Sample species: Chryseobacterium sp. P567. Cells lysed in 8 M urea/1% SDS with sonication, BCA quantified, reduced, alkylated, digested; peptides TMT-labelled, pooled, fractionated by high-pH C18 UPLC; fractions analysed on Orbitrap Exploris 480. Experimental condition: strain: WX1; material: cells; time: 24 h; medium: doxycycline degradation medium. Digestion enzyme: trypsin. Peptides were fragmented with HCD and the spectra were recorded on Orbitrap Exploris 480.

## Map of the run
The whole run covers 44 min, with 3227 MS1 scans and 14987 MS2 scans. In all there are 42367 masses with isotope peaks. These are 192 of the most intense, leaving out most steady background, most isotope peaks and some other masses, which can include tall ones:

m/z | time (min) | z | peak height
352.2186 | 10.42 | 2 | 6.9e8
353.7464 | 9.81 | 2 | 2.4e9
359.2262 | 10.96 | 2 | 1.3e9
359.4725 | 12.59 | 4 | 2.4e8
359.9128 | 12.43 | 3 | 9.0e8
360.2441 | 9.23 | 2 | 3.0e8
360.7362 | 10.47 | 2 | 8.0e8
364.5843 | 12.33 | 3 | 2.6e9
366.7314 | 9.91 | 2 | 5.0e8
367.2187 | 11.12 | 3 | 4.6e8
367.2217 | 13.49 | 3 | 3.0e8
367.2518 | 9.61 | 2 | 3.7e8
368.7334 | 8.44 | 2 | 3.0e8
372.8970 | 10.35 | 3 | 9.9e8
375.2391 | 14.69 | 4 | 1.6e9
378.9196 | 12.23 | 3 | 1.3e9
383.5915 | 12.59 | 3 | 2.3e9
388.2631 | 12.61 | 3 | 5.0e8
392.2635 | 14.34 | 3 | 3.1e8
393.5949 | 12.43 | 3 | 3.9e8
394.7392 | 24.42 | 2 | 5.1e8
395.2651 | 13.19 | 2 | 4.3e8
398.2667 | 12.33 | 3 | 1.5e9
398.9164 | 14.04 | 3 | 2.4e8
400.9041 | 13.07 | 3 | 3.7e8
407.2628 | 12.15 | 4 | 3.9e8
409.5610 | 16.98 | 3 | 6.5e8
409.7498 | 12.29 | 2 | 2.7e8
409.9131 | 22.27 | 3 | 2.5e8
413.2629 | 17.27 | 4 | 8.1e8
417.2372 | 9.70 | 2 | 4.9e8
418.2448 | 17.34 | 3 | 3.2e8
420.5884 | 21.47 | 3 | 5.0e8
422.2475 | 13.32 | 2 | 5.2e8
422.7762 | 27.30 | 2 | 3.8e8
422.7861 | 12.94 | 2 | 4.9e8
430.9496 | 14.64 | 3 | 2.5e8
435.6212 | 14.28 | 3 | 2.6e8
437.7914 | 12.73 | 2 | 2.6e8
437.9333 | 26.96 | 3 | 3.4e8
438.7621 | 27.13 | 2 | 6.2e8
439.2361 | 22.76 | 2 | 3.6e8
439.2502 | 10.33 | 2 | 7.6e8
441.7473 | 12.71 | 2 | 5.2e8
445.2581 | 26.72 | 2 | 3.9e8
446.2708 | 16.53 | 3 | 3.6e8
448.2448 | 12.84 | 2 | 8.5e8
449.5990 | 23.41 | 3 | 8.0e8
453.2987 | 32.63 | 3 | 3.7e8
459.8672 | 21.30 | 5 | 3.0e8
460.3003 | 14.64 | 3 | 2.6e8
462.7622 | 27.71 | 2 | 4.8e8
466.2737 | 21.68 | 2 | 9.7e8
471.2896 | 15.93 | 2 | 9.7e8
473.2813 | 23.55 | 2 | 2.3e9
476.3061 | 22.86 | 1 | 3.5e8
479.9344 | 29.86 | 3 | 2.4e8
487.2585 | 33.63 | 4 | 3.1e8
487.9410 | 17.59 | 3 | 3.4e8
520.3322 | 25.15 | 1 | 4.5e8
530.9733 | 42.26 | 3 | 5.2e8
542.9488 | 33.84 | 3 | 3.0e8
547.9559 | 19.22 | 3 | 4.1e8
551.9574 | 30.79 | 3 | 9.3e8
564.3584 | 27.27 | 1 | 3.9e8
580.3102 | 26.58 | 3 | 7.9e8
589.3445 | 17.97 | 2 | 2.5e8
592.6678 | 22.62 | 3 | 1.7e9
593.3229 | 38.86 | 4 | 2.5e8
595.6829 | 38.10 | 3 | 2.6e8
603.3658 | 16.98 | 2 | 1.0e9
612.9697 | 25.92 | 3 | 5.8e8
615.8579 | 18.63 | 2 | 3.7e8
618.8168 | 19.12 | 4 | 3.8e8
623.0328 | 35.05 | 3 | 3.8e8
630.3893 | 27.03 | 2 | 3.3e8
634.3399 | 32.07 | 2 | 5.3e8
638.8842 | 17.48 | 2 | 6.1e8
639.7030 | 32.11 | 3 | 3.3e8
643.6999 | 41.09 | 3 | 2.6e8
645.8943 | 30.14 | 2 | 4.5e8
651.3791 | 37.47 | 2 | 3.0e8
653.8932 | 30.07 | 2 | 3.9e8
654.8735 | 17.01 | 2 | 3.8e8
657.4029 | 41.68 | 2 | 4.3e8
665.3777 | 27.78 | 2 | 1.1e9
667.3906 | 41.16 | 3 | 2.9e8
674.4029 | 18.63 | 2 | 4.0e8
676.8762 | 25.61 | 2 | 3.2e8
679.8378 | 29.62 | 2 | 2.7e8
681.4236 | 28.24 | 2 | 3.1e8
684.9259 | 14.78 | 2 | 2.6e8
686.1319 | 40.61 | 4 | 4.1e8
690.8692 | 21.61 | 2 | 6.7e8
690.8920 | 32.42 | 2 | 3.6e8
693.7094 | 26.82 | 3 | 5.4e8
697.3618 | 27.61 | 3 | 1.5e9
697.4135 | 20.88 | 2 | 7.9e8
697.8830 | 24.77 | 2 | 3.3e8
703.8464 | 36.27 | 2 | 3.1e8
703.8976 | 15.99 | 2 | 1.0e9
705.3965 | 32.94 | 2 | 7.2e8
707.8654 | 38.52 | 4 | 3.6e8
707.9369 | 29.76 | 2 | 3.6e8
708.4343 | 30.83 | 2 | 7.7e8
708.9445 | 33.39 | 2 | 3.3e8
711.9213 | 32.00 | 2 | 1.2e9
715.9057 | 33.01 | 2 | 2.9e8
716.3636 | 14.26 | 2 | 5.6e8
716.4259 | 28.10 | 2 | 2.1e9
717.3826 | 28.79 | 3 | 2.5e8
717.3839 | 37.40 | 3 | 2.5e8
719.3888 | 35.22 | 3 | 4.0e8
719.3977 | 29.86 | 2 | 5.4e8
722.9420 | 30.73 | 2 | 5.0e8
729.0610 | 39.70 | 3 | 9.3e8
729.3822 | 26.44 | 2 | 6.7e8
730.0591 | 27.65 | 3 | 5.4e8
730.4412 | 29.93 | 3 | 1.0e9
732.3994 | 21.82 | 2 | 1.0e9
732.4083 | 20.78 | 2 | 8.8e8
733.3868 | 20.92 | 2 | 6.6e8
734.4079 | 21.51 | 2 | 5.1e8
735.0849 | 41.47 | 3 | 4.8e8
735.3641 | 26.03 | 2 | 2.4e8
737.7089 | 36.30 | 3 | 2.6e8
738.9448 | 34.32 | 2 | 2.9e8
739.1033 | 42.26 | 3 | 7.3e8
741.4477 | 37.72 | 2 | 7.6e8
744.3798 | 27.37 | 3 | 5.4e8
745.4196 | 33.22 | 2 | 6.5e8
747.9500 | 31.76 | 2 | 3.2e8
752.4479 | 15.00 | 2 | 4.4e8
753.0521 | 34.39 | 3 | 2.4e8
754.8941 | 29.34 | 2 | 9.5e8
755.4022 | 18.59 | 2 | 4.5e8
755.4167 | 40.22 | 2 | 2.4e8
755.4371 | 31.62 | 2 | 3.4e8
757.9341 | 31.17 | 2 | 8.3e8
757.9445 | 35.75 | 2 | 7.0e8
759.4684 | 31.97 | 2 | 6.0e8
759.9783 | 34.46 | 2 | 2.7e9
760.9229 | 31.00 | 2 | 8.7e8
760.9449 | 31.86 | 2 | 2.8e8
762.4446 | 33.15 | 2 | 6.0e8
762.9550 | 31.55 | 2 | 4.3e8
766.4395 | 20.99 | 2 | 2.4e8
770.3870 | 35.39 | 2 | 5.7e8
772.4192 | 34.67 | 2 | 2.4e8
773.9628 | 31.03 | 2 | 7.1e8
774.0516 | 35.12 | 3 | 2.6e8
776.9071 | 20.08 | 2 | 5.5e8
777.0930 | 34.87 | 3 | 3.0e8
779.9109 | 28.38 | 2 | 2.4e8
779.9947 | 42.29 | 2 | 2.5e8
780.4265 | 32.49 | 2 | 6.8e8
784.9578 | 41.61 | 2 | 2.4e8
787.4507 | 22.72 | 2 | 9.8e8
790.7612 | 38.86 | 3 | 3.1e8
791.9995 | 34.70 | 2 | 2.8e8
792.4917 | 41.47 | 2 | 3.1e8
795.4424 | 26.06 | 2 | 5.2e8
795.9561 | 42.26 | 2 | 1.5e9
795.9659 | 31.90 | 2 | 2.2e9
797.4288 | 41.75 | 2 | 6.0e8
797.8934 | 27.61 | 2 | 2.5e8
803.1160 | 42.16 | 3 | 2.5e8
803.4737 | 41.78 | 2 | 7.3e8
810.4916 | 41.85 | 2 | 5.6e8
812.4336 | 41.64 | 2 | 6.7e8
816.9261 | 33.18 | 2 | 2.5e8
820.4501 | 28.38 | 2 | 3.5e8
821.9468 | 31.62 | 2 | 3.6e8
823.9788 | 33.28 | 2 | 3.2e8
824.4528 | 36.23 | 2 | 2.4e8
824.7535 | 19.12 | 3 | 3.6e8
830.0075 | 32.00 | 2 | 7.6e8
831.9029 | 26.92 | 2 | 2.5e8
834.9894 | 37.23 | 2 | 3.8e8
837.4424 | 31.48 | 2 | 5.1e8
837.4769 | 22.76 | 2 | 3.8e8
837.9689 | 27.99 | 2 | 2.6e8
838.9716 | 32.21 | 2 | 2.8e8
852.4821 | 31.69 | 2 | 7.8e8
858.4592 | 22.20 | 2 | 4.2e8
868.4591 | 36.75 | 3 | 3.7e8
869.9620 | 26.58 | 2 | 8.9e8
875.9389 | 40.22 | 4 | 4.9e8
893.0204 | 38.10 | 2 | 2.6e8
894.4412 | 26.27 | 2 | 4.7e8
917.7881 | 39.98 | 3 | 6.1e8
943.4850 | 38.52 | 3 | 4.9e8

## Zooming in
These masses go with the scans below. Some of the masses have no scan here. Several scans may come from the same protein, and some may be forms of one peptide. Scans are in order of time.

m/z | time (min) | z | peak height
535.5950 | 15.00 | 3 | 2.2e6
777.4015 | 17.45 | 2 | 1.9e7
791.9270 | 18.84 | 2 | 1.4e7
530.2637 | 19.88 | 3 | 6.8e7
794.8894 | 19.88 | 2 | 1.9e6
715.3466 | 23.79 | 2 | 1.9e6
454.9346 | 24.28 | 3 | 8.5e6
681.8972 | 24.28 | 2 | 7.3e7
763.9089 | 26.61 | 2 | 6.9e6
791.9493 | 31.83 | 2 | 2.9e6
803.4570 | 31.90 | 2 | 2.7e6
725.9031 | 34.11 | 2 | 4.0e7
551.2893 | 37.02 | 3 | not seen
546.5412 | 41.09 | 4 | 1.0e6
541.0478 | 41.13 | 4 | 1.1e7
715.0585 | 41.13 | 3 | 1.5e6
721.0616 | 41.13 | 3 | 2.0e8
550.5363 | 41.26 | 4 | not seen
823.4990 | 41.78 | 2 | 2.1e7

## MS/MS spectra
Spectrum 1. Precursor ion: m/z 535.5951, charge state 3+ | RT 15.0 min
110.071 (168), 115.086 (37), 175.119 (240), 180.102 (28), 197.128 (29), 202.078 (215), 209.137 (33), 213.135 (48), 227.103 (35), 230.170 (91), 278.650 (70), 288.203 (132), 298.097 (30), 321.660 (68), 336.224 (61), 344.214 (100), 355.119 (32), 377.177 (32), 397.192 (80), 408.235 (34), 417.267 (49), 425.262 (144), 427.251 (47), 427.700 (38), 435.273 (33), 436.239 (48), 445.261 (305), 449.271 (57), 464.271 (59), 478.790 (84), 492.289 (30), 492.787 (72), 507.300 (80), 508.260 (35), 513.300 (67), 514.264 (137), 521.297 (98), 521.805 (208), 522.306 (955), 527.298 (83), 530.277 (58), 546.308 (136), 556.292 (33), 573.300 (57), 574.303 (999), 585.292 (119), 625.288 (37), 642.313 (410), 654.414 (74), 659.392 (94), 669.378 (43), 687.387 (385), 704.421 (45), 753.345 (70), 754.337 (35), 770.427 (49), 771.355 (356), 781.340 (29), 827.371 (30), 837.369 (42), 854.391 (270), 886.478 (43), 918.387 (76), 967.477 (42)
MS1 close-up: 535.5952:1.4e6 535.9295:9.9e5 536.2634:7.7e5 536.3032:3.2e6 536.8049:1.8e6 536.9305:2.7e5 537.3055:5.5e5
Annotated peaks:
175.119	y(1)
288.203	y(2)
425.262	y(3)
213.135	y(3)²⁺
585.292	y(4)
642.313	y(5)
321.660	y(5)²⁺
771.355	y(6)
918.387	y(7)
344.214	b(1)
445.261	b(2)
574.303	b(3)
687.387	b(4)
408.235	y(3)-NH3
625.288	y(5)-NH3
753.345	y(6)-H2O
754.337	y(6)-NH3
377.177	y(6)-H2O²⁺
854.391	y(7)-CH4SO
967.477	y(8)-CH4SO
427.251	b(2)-H2O
556.292	b(3)-H2O
669.378	b(4)-H2O
770.427	b(5)-CH4SO
417.267	a(2)
546.308	a(3)
659.392	a(4)
514.264	prec-CH4SO³⁺
298.097	int. C(+57.02)H
355.119	int. GC(+57.02)H
110.071	immonium H
230.170	cleaved tag
Peptide: (+229.16)-NTEIM(+15.99)EGC(+57.02)HLR
ID confidence: very strong
Also possible: none in contention
Source protein: a variant or close relative of Glucose-1-phosphate thymidylyltransferase (EU348_01515, A0A411DTS6, Chryseobacterium indologenes)

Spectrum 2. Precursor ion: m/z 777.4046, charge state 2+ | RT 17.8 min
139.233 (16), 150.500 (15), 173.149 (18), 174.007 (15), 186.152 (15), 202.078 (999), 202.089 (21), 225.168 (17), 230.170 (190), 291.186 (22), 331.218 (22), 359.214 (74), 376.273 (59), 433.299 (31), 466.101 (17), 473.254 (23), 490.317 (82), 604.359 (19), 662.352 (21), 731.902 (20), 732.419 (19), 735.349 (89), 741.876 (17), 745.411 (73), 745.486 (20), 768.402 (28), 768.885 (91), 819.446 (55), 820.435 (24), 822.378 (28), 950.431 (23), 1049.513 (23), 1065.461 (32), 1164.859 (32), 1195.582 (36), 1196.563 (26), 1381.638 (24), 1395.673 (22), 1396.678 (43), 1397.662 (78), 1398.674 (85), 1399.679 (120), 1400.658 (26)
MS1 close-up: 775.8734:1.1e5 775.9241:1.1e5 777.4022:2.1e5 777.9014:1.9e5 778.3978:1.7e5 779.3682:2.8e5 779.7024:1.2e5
Annotated peaks:
376.273	y(1)
433.299	y(2)
490.317	y(3)
604.359	y(4)
732.419	y(5)
819.446	y(6)
1195.582	y(9)
359.214	b(1)
735.349	b(4)
822.378	b(5)
950.431	b(6)
331.218	a(1)
768.402	prec-H2O²⁺
768.885	prec-NH3²⁺
230.170	cleaved tag
Peptide: (+229.16)-EFNDSQNGGK(+229.16)
ID confidence: very strong
Also possible: none in contention
Source protein: Catalase-peroxidase (katG, A0A411DK29, Chryseobacterium indologenes)

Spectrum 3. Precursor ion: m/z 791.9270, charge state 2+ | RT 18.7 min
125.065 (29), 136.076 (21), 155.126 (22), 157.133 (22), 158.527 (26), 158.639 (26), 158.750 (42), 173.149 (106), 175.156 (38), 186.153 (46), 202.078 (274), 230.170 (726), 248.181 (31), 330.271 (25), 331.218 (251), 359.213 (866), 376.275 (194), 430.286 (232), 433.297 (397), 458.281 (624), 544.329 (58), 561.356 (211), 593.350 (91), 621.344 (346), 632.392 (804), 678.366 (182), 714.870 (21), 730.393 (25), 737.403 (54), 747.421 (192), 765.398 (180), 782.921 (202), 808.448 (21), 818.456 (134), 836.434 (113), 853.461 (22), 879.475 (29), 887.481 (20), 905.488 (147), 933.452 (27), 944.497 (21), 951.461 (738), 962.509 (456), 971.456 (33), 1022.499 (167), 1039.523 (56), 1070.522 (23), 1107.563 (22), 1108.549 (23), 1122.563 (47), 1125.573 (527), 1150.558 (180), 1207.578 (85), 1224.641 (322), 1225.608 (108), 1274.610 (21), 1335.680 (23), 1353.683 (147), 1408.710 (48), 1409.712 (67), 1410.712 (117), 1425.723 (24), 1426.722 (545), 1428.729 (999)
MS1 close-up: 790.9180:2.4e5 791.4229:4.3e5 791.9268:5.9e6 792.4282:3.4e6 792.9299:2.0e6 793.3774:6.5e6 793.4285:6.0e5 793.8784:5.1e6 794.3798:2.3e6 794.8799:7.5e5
Annotated peaks:
376.275	y(1)
433.297	y(2)
561.356	y(3)
632.392	y(4)
747.421	y(5)
818.456	y(6)
905.488	y(7)
962.509	y(8)
1125.573	y(9)
1224.641	y(10)
359.213	b(1)
458.281	b(2)
621.344	b(3)
678.366	b(4)
765.398	b(5)
836.434	b(6)
951.461	b(7)
1022.499	b(8)
1150.558	b(9)
1207.578	b(10)
544.329	y(3)-NH3
730.393	y(5)-NH3
887.481	y(7)-H2O
944.497	y(8)-H2O
1107.563	y(9)-H2O
1108.549	y(9)-NH3
933.452	b(7)-H2O
331.218	a(1)
430.286	a(2)
593.350	a(3)
737.403	a(5)
1122.563	a(9)
782.921	prec-H2O²⁺
136.076	immonium Y
230.170	cleaved tag
Peptide: (+229.16)-EVYGSADAQGK(+229.16)
ID confidence: very strong
Also possible: none in contention
Source protein: Catalase-peroxidase (katG, A0A411DK29, Chryseobacterium indologenes)

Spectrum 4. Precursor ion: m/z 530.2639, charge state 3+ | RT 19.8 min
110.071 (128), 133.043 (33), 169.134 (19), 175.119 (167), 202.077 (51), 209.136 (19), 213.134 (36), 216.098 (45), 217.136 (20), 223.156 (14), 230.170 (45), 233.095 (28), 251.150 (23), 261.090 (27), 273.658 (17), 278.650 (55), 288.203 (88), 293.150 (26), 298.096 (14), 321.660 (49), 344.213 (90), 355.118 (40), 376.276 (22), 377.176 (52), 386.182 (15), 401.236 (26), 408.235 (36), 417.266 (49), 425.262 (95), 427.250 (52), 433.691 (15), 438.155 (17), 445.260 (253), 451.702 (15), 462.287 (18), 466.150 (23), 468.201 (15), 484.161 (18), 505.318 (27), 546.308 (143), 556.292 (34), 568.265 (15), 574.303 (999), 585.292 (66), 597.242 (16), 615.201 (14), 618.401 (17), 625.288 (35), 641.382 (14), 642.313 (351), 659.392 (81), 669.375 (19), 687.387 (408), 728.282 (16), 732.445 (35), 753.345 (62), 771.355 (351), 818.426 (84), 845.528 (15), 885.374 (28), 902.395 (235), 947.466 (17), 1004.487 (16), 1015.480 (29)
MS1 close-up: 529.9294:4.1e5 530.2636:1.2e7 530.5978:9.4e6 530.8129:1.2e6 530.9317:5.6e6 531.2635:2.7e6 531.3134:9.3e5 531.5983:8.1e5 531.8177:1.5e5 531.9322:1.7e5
Compared with scan 1, this peptide measures about 15.99 Da lighter. The peaks in common include scan 1's y(1), y(2), y(3), y(3)²⁺, y(4), y(5), y(5)²⁺ and y(6). Moved by the same mass: scan 1's y(7) to 902.395.
Annotated peaks:
175.119	y(1)
288.203	y(2)
425.262	y(3)
213.134	y(3)²⁺
585.292	y(4)
293.150	y(4)²⁺
642.313	y(5)
321.660	y(5)²⁺
771.355	y(6)
386.182	y(6)²⁺
902.395	y(7)
451.702	y(7)²⁺
1015.480	y(8)
344.213	b(1)
445.260	b(2)
574.303	b(3)
687.387	b(4)
818.426	b(5)
947.466	b(6)
1004.487	b(7)
408.235	y(3)-NH3
568.265	y(4)-NH3
625.288	y(5)-NH3
753.345	y(6)-H2O
377.176	y(6)-H2O²⁺
885.374	y(7)-NH3
427.250	b(2)-H2O
556.292	b(3)-H2O
669.375	b(4)-H2O
417.266	a(2)
546.308	a(3)
659.392	a(4)
223.156	int. HL-CO
233.095	int. ME-CO
251.150	int. HL
261.090	int. ME
298.096	int. C(+57.02)H
355.118	int. GC(+57.02)H
468.201	int. GC(+57.02)HL
484.161	int. EGC(+57.02)H
110.071	immonium H
133.043	immonium C(cam)
230.170	cleaved tag
Peptide: (+229.16)-NTEIMEGC(+57.02)HLR
ID confidence: very strong
Also possible: none in contention
Source protein: a variant or close relative of Glucose-1-phosphate thymidylyltransferase (EU348_01515, A0A411DTS6, Chryseobacterium indologenes)

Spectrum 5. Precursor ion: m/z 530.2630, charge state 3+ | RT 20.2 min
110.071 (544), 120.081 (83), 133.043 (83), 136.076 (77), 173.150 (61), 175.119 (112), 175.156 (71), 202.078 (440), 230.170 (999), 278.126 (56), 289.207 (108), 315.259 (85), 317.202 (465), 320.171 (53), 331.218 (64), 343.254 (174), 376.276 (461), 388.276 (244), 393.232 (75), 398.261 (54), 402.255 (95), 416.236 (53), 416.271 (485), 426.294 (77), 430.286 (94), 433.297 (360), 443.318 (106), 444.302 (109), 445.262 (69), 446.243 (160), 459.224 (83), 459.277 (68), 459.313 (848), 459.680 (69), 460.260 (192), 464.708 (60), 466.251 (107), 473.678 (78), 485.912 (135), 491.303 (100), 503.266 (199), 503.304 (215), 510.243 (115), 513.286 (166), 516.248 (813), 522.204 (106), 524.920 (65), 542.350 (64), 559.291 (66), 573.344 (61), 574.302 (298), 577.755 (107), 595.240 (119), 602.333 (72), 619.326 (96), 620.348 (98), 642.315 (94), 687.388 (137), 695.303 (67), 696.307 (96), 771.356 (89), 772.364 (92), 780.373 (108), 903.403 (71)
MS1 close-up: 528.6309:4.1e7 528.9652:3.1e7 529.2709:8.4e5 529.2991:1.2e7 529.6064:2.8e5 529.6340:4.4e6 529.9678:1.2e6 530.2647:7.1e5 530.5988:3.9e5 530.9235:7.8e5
The same precursor as scan 4 and at about the same time. The peaks in common include that scan's b(2), b(3), b(4), y(1), y(5) and y(6).
Annotated peaks:
175.119	y(1)
642.315	y(5)
771.356	y(6)
445.262	b(2)
574.302	b(3)
687.388	b(4)
110.071	immonium H
133.043	immonium C(cam)
230.170	cleaved tag
Peptide: (+229.16)-NTEIMEGC(+57.02)HLR
ID confidence: strong
Also possible: none in contention
Source protein: a variant or close relative of Glucose-1-phosphate thymidylyltransferase (EU348_01515, A0A411DTS6, Chryseobacterium indologenes)

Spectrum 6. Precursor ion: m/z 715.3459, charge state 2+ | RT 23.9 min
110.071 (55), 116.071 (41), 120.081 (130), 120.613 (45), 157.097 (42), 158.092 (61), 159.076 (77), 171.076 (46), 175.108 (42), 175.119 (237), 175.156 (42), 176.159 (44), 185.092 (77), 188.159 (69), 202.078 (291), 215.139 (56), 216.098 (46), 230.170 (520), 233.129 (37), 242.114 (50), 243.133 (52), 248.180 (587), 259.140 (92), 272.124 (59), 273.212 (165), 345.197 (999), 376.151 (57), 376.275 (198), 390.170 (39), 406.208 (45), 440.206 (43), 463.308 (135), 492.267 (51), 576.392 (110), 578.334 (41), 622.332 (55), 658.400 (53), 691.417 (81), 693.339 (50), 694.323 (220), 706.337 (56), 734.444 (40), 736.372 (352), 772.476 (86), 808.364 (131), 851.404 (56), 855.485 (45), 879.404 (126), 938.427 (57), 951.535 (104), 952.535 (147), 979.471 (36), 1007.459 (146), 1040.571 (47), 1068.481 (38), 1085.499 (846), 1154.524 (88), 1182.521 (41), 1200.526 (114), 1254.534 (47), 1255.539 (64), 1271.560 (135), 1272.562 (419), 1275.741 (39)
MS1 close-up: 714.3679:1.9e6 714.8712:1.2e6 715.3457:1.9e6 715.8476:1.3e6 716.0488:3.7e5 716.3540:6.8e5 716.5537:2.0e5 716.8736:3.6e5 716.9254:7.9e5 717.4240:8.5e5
Annotated peaks:
175.119	y(1)
622.332	y(5)
736.372	y(6)
851.404	y(7)
938.427	y(8)
1085.499	y(9)
345.197	b(1)
492.267	b(2)
694.323	b(4)
808.364	b(5)
879.404	b(6)
1007.459	b(7)
1154.524	b(8)
158.092	y(1)-NH3
259.140	y(2)-NH3
406.208	y(3)-NH3
1068.481	y(9)-NH3
979.471	a(7)
706.337	prec-H2O²⁺
120.081	immonium F
230.170	cleaved tag
Peptide: (+229.16)-N(+0.98)FSDNAQFTR
ID confidence: very strong
Also possible: none in contention
Source protein: TonB-dependent receptor (EU348_09535, A0A411DM21, Chryseobacterium indologenes)

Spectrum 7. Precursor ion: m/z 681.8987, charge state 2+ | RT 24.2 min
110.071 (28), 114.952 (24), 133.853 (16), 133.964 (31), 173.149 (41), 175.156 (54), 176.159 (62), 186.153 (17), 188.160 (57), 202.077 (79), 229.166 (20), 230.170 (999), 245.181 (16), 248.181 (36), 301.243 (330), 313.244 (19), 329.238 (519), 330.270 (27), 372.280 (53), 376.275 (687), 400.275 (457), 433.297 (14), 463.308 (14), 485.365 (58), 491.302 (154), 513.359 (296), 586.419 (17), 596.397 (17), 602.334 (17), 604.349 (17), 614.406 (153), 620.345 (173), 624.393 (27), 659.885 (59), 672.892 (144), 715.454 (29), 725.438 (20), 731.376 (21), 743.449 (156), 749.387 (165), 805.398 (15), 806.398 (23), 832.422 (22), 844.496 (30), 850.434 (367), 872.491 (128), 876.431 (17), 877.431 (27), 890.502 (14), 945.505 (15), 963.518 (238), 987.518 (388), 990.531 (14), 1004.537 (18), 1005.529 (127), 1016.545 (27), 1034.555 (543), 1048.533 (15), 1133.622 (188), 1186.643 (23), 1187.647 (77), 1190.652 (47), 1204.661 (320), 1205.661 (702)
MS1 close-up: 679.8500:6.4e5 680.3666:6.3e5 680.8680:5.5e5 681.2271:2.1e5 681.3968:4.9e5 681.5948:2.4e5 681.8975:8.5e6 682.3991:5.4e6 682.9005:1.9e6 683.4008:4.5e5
Annotated peaks:
376.275	y(1)
491.302	y(2)
620.345	y(3)
749.387	y(4)
850.434	y(5)
963.518	y(6)
1034.555	y(7)
329.238	b(1)
400.275	b(2)
513.359	b(3)
614.406	b(4)
743.449	b(5)
872.491	b(6)
987.518	b(7)
602.334	y(3)-H2O
731.376	y(4)-H2O
832.422	y(5)-H2O
945.505	y(6)-H2O
1016.545	y(7)-H2O
596.397	b(4)-H2O
725.438	b(5)-H2O
301.243	a(1)
372.280	a(2)
485.365	a(3)
715.454	a(5)
844.496	a(6)
672.892	prec-H2O²⁺
230.170	cleaved tag
Peptide: (+229.16)-VALTEEDK(+229.16)
ID confidence: very strong
Also possible: none in contention
Source protein: Glucose-1-phosphate thymidylyltransferase (EU348_01515, A0A411DTS6, Chryseobacterium indologenes)

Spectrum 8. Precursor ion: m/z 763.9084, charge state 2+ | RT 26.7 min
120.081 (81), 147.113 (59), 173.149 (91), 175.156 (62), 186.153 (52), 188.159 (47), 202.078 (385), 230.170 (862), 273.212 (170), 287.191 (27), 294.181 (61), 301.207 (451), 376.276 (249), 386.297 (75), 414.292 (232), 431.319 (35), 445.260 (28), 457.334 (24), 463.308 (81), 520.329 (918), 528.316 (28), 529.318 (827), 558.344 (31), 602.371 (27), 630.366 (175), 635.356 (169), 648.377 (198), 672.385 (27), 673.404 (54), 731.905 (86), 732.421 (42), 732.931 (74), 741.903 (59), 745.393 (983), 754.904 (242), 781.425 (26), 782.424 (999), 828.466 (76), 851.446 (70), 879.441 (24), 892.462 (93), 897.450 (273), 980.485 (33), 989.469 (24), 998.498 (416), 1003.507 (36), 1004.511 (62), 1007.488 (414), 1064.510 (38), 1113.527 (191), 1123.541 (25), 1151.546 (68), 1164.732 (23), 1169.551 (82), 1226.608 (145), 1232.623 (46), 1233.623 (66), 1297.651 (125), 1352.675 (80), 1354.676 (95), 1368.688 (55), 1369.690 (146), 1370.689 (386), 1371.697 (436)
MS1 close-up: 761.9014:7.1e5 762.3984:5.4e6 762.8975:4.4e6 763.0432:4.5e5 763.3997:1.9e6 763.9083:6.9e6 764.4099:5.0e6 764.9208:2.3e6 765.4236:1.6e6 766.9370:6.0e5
Annotated peaks:
376.276	y(1)
463.308	y(2)
520.329	y(3)
635.356	y(4)
782.424	y(5)
897.450	y(6)
998.498	y(7)
1113.527	y(8)
1226.608	y(9)
301.207	b(1)
414.292	b(2)
529.318	b(3)
630.366	b(4)
745.393	b(5)
892.462	b(6)
1007.488	b(7)
1064.510	b(8)
1151.546	b(9)
879.441	y(6)-H2O
980.485	y(7)-H2O
989.469	b(7)-H2O
273.212	a(1)
386.297	a(2)
602.371	a(4)
1123.541	a(9)
754.904	prec-H2O²⁺
120.081	immonium F
230.170	cleaved tag
Peptide: (+229.16)-ALDTN(+0.98)FDGSK(+229.16)
ID confidence: very strong
Also possible: none in contention
Source protein: Catalase-peroxidase (katG, A0A411DK29, Chryseobacterium indologenes)

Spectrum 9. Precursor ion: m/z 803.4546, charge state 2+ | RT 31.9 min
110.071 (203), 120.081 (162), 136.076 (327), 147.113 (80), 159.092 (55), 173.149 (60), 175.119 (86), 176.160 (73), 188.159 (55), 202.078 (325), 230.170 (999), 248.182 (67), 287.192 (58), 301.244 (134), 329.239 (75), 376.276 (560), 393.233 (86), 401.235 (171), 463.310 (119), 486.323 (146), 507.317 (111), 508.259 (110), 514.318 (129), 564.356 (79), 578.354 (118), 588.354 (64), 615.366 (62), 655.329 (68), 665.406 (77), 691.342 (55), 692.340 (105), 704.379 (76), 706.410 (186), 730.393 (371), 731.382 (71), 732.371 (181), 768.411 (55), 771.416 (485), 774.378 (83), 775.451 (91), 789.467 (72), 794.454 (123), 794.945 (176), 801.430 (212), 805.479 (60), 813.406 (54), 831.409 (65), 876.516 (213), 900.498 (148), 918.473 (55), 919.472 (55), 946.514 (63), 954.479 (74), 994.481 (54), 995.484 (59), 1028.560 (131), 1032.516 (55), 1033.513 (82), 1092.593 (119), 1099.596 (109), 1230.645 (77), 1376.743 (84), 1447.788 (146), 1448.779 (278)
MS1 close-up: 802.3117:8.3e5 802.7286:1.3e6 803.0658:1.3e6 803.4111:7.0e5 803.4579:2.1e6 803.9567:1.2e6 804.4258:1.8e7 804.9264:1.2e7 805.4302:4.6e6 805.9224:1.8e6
Annotated peaks:
376.276	y(1)
507.317	y(2)
578.354	y(3)
706.410	y(4)
805.479	y(5)
876.516	y(6)
1092.593	y(8)
287.192	b(1)
401.235	b(2)
514.318	b(3)
615.366	b(4)
730.393	b(5)
801.430	b(6)
900.498	b(7)
1028.560	b(8)
1099.596	b(9)
1230.645	b(10)
486.323	a(3)
794.454	prec-H2O²⁺
794.945	prec-NH3²⁺
230.170	cleaved tag
Peptide: (+229.16)-GNITDAVQAMK(+229.16)
ID confidence: very strong
Also possible: none in contention
Source protein: Sigma-54-dependent Fis family transcriptional regulator (EU348_17170, A0A411DR60, Chryseobacterium indologenes)

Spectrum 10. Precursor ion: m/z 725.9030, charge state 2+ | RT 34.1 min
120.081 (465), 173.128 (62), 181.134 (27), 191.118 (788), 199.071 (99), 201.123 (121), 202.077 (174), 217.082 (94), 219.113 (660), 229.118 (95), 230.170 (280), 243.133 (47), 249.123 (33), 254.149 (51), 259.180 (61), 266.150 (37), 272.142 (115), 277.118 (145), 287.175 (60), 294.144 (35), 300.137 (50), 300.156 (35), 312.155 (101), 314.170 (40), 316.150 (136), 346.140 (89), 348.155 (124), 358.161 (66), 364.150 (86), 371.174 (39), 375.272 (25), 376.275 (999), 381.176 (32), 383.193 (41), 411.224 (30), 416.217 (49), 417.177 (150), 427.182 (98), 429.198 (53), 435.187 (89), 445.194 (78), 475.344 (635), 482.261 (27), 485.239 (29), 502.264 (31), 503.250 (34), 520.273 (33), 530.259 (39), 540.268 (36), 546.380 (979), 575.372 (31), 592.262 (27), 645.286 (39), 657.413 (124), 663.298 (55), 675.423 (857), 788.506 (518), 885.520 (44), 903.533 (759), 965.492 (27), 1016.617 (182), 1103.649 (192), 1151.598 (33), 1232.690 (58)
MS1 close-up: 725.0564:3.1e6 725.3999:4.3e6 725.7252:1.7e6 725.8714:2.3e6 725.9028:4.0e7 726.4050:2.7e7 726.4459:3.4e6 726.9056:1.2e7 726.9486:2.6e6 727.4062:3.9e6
Annotated peaks:
376.275	y(1)
475.344	y(2)
546.380	y(3)
675.423	y(4)
788.506	y(5)
903.533	y(6)
1016.617	y(7)
1103.649	y(8)
1232.690	y(9)
219.113	b(2)
348.155	b(3)
435.187	b(4)
663.298	b(6)
657.413	y(4)-H2O
885.520	y(6)-H2O
417.177	b(4)-H2O
530.259	b(5)-H2O
645.286	b(6)-H2O
191.118	a(2)
173.128	int. SL-CO
199.071	int. ES-H2O
201.123	int. SL
217.082	int. ES
229.118	int. LD
243.133	int. LE
249.123	int. FE-CO
277.118	int. FE
300.156	int. EAV
314.170	int. LEA
316.150	int. SLD
346.140	int. FES-H2O
358.161	int. DLE
364.150	int. FES
429.198	int. DLEA
445.194	int. ESLD
120.081	immonium F
230.170	cleaved tag
Peptide: AFESLDLEAVK(+229.16)
ID confidence: very strong
Also possible: none in contention
Source protein: Catalase-peroxidase (katG, A0A411DK29, Chryseobacterium indologenes)

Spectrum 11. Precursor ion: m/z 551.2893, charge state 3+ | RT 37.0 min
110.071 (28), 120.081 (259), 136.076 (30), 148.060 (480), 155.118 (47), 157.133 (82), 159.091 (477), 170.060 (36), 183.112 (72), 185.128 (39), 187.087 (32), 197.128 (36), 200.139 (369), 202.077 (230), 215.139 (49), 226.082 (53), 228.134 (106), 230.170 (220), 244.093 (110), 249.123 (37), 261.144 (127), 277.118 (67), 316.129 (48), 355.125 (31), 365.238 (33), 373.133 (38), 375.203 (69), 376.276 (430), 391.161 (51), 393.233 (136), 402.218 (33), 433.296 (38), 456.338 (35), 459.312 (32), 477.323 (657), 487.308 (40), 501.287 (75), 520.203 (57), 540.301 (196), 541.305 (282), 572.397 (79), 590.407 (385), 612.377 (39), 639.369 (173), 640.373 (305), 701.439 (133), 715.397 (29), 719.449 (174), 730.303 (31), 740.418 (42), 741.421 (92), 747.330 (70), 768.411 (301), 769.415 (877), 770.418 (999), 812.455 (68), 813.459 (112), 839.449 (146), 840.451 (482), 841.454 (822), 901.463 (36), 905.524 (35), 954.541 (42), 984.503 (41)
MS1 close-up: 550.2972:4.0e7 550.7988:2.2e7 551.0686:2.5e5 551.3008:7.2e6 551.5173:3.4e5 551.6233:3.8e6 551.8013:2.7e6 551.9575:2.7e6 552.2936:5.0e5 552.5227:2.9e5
Annotated peaks:
376.276	y(1)
477.323	y(2)
590.407	y(3)
719.449	y(4)
905.524	y(5)
769.415	y(10)²⁺
228.134	b(2)
375.203	b(3)
747.330	b(6)
459.312	y(2)-H2O
572.397	y(3)-H2O
701.439	y(4)-H2O
730.303	b(6)-NH3
200.139	a(2)
355.125	int. ENE-H2O
373.133	int. ENE
391.161	int. FEN
520.203	int. FENE
120.081	immonium F
159.091	immonium W
230.170	cleaved tag
Peptide: NLFENEWELTK(+229.16)
ID confidence: very strong
Also possible: none in contention
Source protein: Catalase-peroxidase (katG, A0A411DK29, Chryseobacterium indologenes)

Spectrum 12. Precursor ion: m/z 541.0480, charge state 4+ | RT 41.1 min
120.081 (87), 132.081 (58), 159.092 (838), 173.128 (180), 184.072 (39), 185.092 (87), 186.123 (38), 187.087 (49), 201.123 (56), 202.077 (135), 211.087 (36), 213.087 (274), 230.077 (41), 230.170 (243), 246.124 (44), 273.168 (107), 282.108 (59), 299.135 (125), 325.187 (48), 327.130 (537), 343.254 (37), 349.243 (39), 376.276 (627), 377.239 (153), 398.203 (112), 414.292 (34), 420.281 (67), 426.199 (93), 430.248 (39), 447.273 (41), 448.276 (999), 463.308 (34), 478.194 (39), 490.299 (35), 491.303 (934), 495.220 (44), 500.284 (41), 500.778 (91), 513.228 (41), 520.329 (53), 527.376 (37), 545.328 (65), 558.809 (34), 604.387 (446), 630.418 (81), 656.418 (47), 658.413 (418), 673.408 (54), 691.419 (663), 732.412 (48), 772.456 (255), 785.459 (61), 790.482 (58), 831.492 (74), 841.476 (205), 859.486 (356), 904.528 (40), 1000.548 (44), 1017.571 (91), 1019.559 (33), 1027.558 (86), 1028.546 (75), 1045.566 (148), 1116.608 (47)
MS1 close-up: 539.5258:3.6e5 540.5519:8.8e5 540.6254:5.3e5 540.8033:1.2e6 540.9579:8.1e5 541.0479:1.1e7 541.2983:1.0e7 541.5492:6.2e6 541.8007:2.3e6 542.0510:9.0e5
Annotated peaks:
376.276	y(1)
491.303	y(2)
604.387	y(3)
691.419	y(4)
790.482	y(5)
904.528	y(6)
1019.559	y(7)
1116.608	y(8)
558.809	y(8)²⁺
377.239	b(1)
448.276	b(2)
545.328	b(3)
658.413	b(4)
772.456	b(5)
859.486	b(6)
1045.566	b(7)
673.408	y(4)-H2O
841.476	b(6)-H2O
1027.558	b(7)-H2O
1028.546	b(7)-NH3
349.243	a(1)
420.281	a(2)
630.418	a(4)
831.492	a(6)
1017.571	a(7)
173.128	int. SL-CO
185.092	int. PD-CO
201.123	int. SL
213.087	int. PD
230.077	int. DN
325.187	int. PLN
327.130	int. PDN
426.199	int. PDNV
513.228	int. PDNVS
120.081	immonium F
159.092	immonium W
230.170	cleaved tag
Peptide: (+229.16)-FAPLNSWPDNVSLDK(+229.16)
ID confidence: very strong
Also possible: none in contention
Source protein: Catalase-peroxidase (katG, A0A411DK29, Chryseobacterium indologenes)

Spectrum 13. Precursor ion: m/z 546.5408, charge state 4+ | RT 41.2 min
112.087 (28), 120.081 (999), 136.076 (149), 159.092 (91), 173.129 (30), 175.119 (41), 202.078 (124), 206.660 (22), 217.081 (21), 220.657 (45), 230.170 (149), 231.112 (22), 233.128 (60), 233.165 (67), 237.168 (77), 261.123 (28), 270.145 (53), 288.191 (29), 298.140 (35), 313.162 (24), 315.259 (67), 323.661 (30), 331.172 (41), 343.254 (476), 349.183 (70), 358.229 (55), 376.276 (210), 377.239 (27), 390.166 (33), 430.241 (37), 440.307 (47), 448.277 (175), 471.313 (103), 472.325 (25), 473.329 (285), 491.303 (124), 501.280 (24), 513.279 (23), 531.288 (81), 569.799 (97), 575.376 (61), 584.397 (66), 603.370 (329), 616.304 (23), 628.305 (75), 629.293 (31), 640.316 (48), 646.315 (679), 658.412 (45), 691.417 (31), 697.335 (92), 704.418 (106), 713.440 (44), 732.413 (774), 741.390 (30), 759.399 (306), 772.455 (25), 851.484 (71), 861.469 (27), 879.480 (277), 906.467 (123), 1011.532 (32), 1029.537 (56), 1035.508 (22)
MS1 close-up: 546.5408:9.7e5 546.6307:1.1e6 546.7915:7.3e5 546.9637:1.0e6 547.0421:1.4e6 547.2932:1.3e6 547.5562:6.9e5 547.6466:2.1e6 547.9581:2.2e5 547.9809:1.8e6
Compared with scan 12, the neutral mass is about 21.97 Da heavier. The peaks in common include scan 12's b(1), b(2), b(4), b(5), y(1), y(2) and y(4). Moved by the same mass, divided by the ion's charge: that scan's y(8)²⁺ to 569.799.
Annotated peaks:
376.276	y(1)
491.303	y(2)
691.417	y(4)
569.799	y(8)²⁺
377.239	b(1)
448.277	b(2)
658.412	b(4)
772.455	b(5)
120.081	immonium F
159.092	immonium W
230.170	cleaved tag
Peptide: (+229.16)-FAPLNSWPDNVSLDK(+229.16) and a sodium ion in place of a proton (+21.982 Da), position not fixed by the fragments
ID confidence: moderate
Also possible: none in contention
Source protein: Catalase-peroxidase (katG, A0A411DK29, Chryseobacterium indologenes), if the peptide is right

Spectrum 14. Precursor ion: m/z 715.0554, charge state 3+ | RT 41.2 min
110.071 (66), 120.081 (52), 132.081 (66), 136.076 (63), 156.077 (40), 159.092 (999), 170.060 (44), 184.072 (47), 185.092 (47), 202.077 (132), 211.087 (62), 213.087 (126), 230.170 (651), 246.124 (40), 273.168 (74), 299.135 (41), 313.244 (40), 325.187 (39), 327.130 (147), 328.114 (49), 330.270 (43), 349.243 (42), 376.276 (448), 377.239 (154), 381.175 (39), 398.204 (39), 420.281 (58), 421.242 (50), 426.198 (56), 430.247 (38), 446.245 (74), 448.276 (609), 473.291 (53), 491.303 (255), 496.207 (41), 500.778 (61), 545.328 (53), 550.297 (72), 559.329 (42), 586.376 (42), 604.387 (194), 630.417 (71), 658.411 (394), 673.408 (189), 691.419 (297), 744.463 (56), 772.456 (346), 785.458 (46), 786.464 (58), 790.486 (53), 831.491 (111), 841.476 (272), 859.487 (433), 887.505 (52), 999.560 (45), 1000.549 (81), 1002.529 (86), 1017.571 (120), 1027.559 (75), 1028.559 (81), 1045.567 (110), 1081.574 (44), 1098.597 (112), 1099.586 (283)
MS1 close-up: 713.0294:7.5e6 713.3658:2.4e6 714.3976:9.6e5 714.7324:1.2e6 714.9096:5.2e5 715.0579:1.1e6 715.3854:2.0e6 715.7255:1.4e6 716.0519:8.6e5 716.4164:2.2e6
Annotated peaks: none
Peptide: unknown

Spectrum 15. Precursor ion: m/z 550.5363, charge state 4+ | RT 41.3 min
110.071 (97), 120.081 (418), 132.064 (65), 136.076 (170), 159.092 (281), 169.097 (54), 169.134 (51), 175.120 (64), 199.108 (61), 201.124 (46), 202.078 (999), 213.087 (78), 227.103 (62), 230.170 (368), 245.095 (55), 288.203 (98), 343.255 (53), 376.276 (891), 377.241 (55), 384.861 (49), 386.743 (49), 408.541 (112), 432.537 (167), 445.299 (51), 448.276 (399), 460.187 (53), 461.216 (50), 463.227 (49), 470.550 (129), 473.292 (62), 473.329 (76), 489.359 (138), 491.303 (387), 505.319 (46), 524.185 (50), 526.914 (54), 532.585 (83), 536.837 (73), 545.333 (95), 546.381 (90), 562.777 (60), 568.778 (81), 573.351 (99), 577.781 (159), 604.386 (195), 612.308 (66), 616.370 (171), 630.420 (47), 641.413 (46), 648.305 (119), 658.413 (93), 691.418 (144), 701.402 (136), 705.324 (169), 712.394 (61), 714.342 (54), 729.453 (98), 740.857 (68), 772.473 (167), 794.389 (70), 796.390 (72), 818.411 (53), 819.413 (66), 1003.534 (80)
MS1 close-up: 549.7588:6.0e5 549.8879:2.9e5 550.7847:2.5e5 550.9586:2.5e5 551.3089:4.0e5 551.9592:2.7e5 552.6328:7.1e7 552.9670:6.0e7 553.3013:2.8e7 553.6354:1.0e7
Against scan 12, the neutral mass is about 37.95 Da heavier. Shared peaks include scan 12's b(1), b(2), b(3), b(4), y(1), y(2), y(3) and y(4). Moved by the same mass, divided by the ion's charge: that scan's y(8)²⁺ to 577.781.
Annotated peaks:
376.276	y(1)
491.303	y(2)
604.386	y(3)
691.418	y(4)
577.781	y(8)²⁺
714.342	y(10)²⁺
377.241	b(1)
448.276	b(2)
545.333	b(3)
658.413	b(4)
473.292	y(2)-H2O
772.473	y(5)-H2O
386.743	y(5)-H2O²⁺
568.778	y(8)-H2O²⁺
630.420	a(4)
169.097	int. AP
201.124	int. SL
120.081	immonium F
159.092	immonium W
230.170	cleaved tag
Peptide: (+229.16)-FAPLNSWPDNVSLDK(+229.16) with a potassium ion in place of a proton (+37.956 Da); the site is not settled
ID confidence: strong
Also possible: none in contention
Source protein: Catalase-peroxidase (katG, A0A411DK29, Chryseobacterium indologenes)

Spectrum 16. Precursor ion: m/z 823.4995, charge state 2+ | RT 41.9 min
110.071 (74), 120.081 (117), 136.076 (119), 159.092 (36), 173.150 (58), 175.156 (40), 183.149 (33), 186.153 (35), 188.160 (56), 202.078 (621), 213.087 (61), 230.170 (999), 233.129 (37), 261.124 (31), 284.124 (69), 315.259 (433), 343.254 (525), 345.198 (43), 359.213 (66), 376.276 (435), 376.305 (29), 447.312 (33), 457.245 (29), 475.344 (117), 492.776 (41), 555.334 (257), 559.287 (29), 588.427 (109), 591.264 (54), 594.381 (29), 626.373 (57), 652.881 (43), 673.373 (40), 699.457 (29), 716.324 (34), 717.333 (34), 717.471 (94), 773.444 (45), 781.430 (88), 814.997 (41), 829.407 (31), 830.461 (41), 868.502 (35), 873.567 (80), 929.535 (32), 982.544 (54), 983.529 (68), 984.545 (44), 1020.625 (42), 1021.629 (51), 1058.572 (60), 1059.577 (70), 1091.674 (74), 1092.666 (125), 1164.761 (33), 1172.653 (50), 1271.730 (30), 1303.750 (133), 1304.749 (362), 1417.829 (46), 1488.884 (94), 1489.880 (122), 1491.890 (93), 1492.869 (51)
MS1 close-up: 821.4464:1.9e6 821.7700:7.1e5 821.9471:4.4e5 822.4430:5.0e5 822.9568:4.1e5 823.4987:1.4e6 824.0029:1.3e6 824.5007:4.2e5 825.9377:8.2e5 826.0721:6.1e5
Annotated peaks:
376.276	y(1)
475.344	y(2)
588.427	y(3)
717.471	y(4)
873.567	y(6)
1020.625	y(7)
1091.674	y(8)
1303.750	y(10)
343.254	b(1)
555.334	b(3)
626.373	b(4)
773.444	b(5)
830.461	b(6)
929.535	b(7)
1058.572	b(8)
699.457	y(4)-H2O
315.259	a(1)
814.997	prec-NH3²⁺
284.124	int. PDA
120.081	immonium F
230.170	cleaved tag
1021.629	y(7) 13C
1059.577	b(8) 13C
Peptide: (+229.16)-LPDAFGVELVK(+229.16)
ID confidence: very strong
Also possible: none in contention
Source protein: Sigma-54-dependent Fis family transcriptional regulator (EU348_17170, A0A411DR60, Chryseobacterium indologenes)

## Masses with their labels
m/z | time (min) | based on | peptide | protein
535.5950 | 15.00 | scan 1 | (+229.16)-NTEIM(+15.99)EGC(+57.02)HLR | a variant or close relative of Glucose-1-phosphate thymidylyltransferase (A0A411DTS6)
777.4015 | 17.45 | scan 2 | (+229.16)-EFNDSQNGGK(+229.16) | katG
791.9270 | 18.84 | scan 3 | (+229.16)-EVYGSADAQGK(+229.16) | katG
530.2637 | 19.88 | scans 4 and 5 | (+229.16)-NTEIMEGC(+57.02)HLR | a variant or close relative of Glucose-1-phosphate thymidylyltransferase (A0A411DTS6)
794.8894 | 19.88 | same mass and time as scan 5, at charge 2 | (+229.16)-NTEIMEGC(+57.02)HLR | a variant or close relative of Glucose-1-phosphate thymidylyltransferase (A0A411DTS6)
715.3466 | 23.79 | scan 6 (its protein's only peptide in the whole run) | (+229.16)-N(+0.98)FSDNAQFTR | TonB-dependent receptor (A0A411DM21) (rests on one peptide)
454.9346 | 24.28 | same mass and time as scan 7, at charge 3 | (+229.16)-VALTEEDK(+229.16) | Glucose-1-phosphate thymidylyltransferase (A0A411DTS6)
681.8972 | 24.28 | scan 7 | (+229.16)-VALTEEDK(+229.16) | Glucose-1-phosphate thymidylyltransferase (A0A411DTS6)
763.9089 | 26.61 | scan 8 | (+229.16)-ALDTN(+0.98)FDGSK(+229.16) | katG
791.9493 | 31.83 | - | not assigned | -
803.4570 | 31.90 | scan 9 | (+229.16)-GNITDAVQAMK(+229.16) | Sigma-54-dependent Fis family transcriptional regulator (A0A411DR60)
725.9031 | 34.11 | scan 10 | AFESLDLEAVK(+229.16) | katG
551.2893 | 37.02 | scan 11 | NLFENEWELTK(+229.16) | katG
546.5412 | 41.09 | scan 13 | (+229.16)-FAPLNSWPDNVSLDK(+229.16) plus a sodium ion in place of a proton (+21.982 Da), site not determined (uncertain) | katG, if the peptide is right
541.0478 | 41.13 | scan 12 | (+229.16)-FAPLNSWPDNVSLDK(+229.16) | katG
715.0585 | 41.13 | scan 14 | not assigned | -
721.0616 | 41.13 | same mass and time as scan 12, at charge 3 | (+229.16)-FAPLNSWPDNVSLDK(+229.16) | katG
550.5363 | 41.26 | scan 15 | (+229.16)-FAPLNSWPDNVSLDK(+229.16) with a potassium ion in place of a proton (+37.956 Da) (unlocalised) | katG
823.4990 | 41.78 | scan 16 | (+229.16)-LPDAFGVELVK(+229.16) | Sigma-54-dependent Fis family transcriptional regulator (A0A411DR60)

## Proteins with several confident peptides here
- Scans 1, 4, 5 and 7: 2 peptides of Glucose-1-phosphate thymidylyltransferase (EU348_01515, A0A411DTS6, Chryseobacterium indologenes) or of its close relatives.
- Scans 2, 3, 8, 10, 11, 12 and 15: 6 peptides of Catalase-peroxidase (katG, A0A411DK29, Chryseobacterium indologenes). These scans cover residues 61-71, 123-137, 355-365, 545-554, 651-660 and 728-738 of its 759 residues. Scan 13 may belong here too.
- Scans 9 and 16: 2 peptides of Sigma-54-dependent Fis family transcriptional regulator (EU348_17170, A0A411DR60, Chryseobacterium indologenes). These scans cover residues 56-66 and 84-94 of its 440 residues.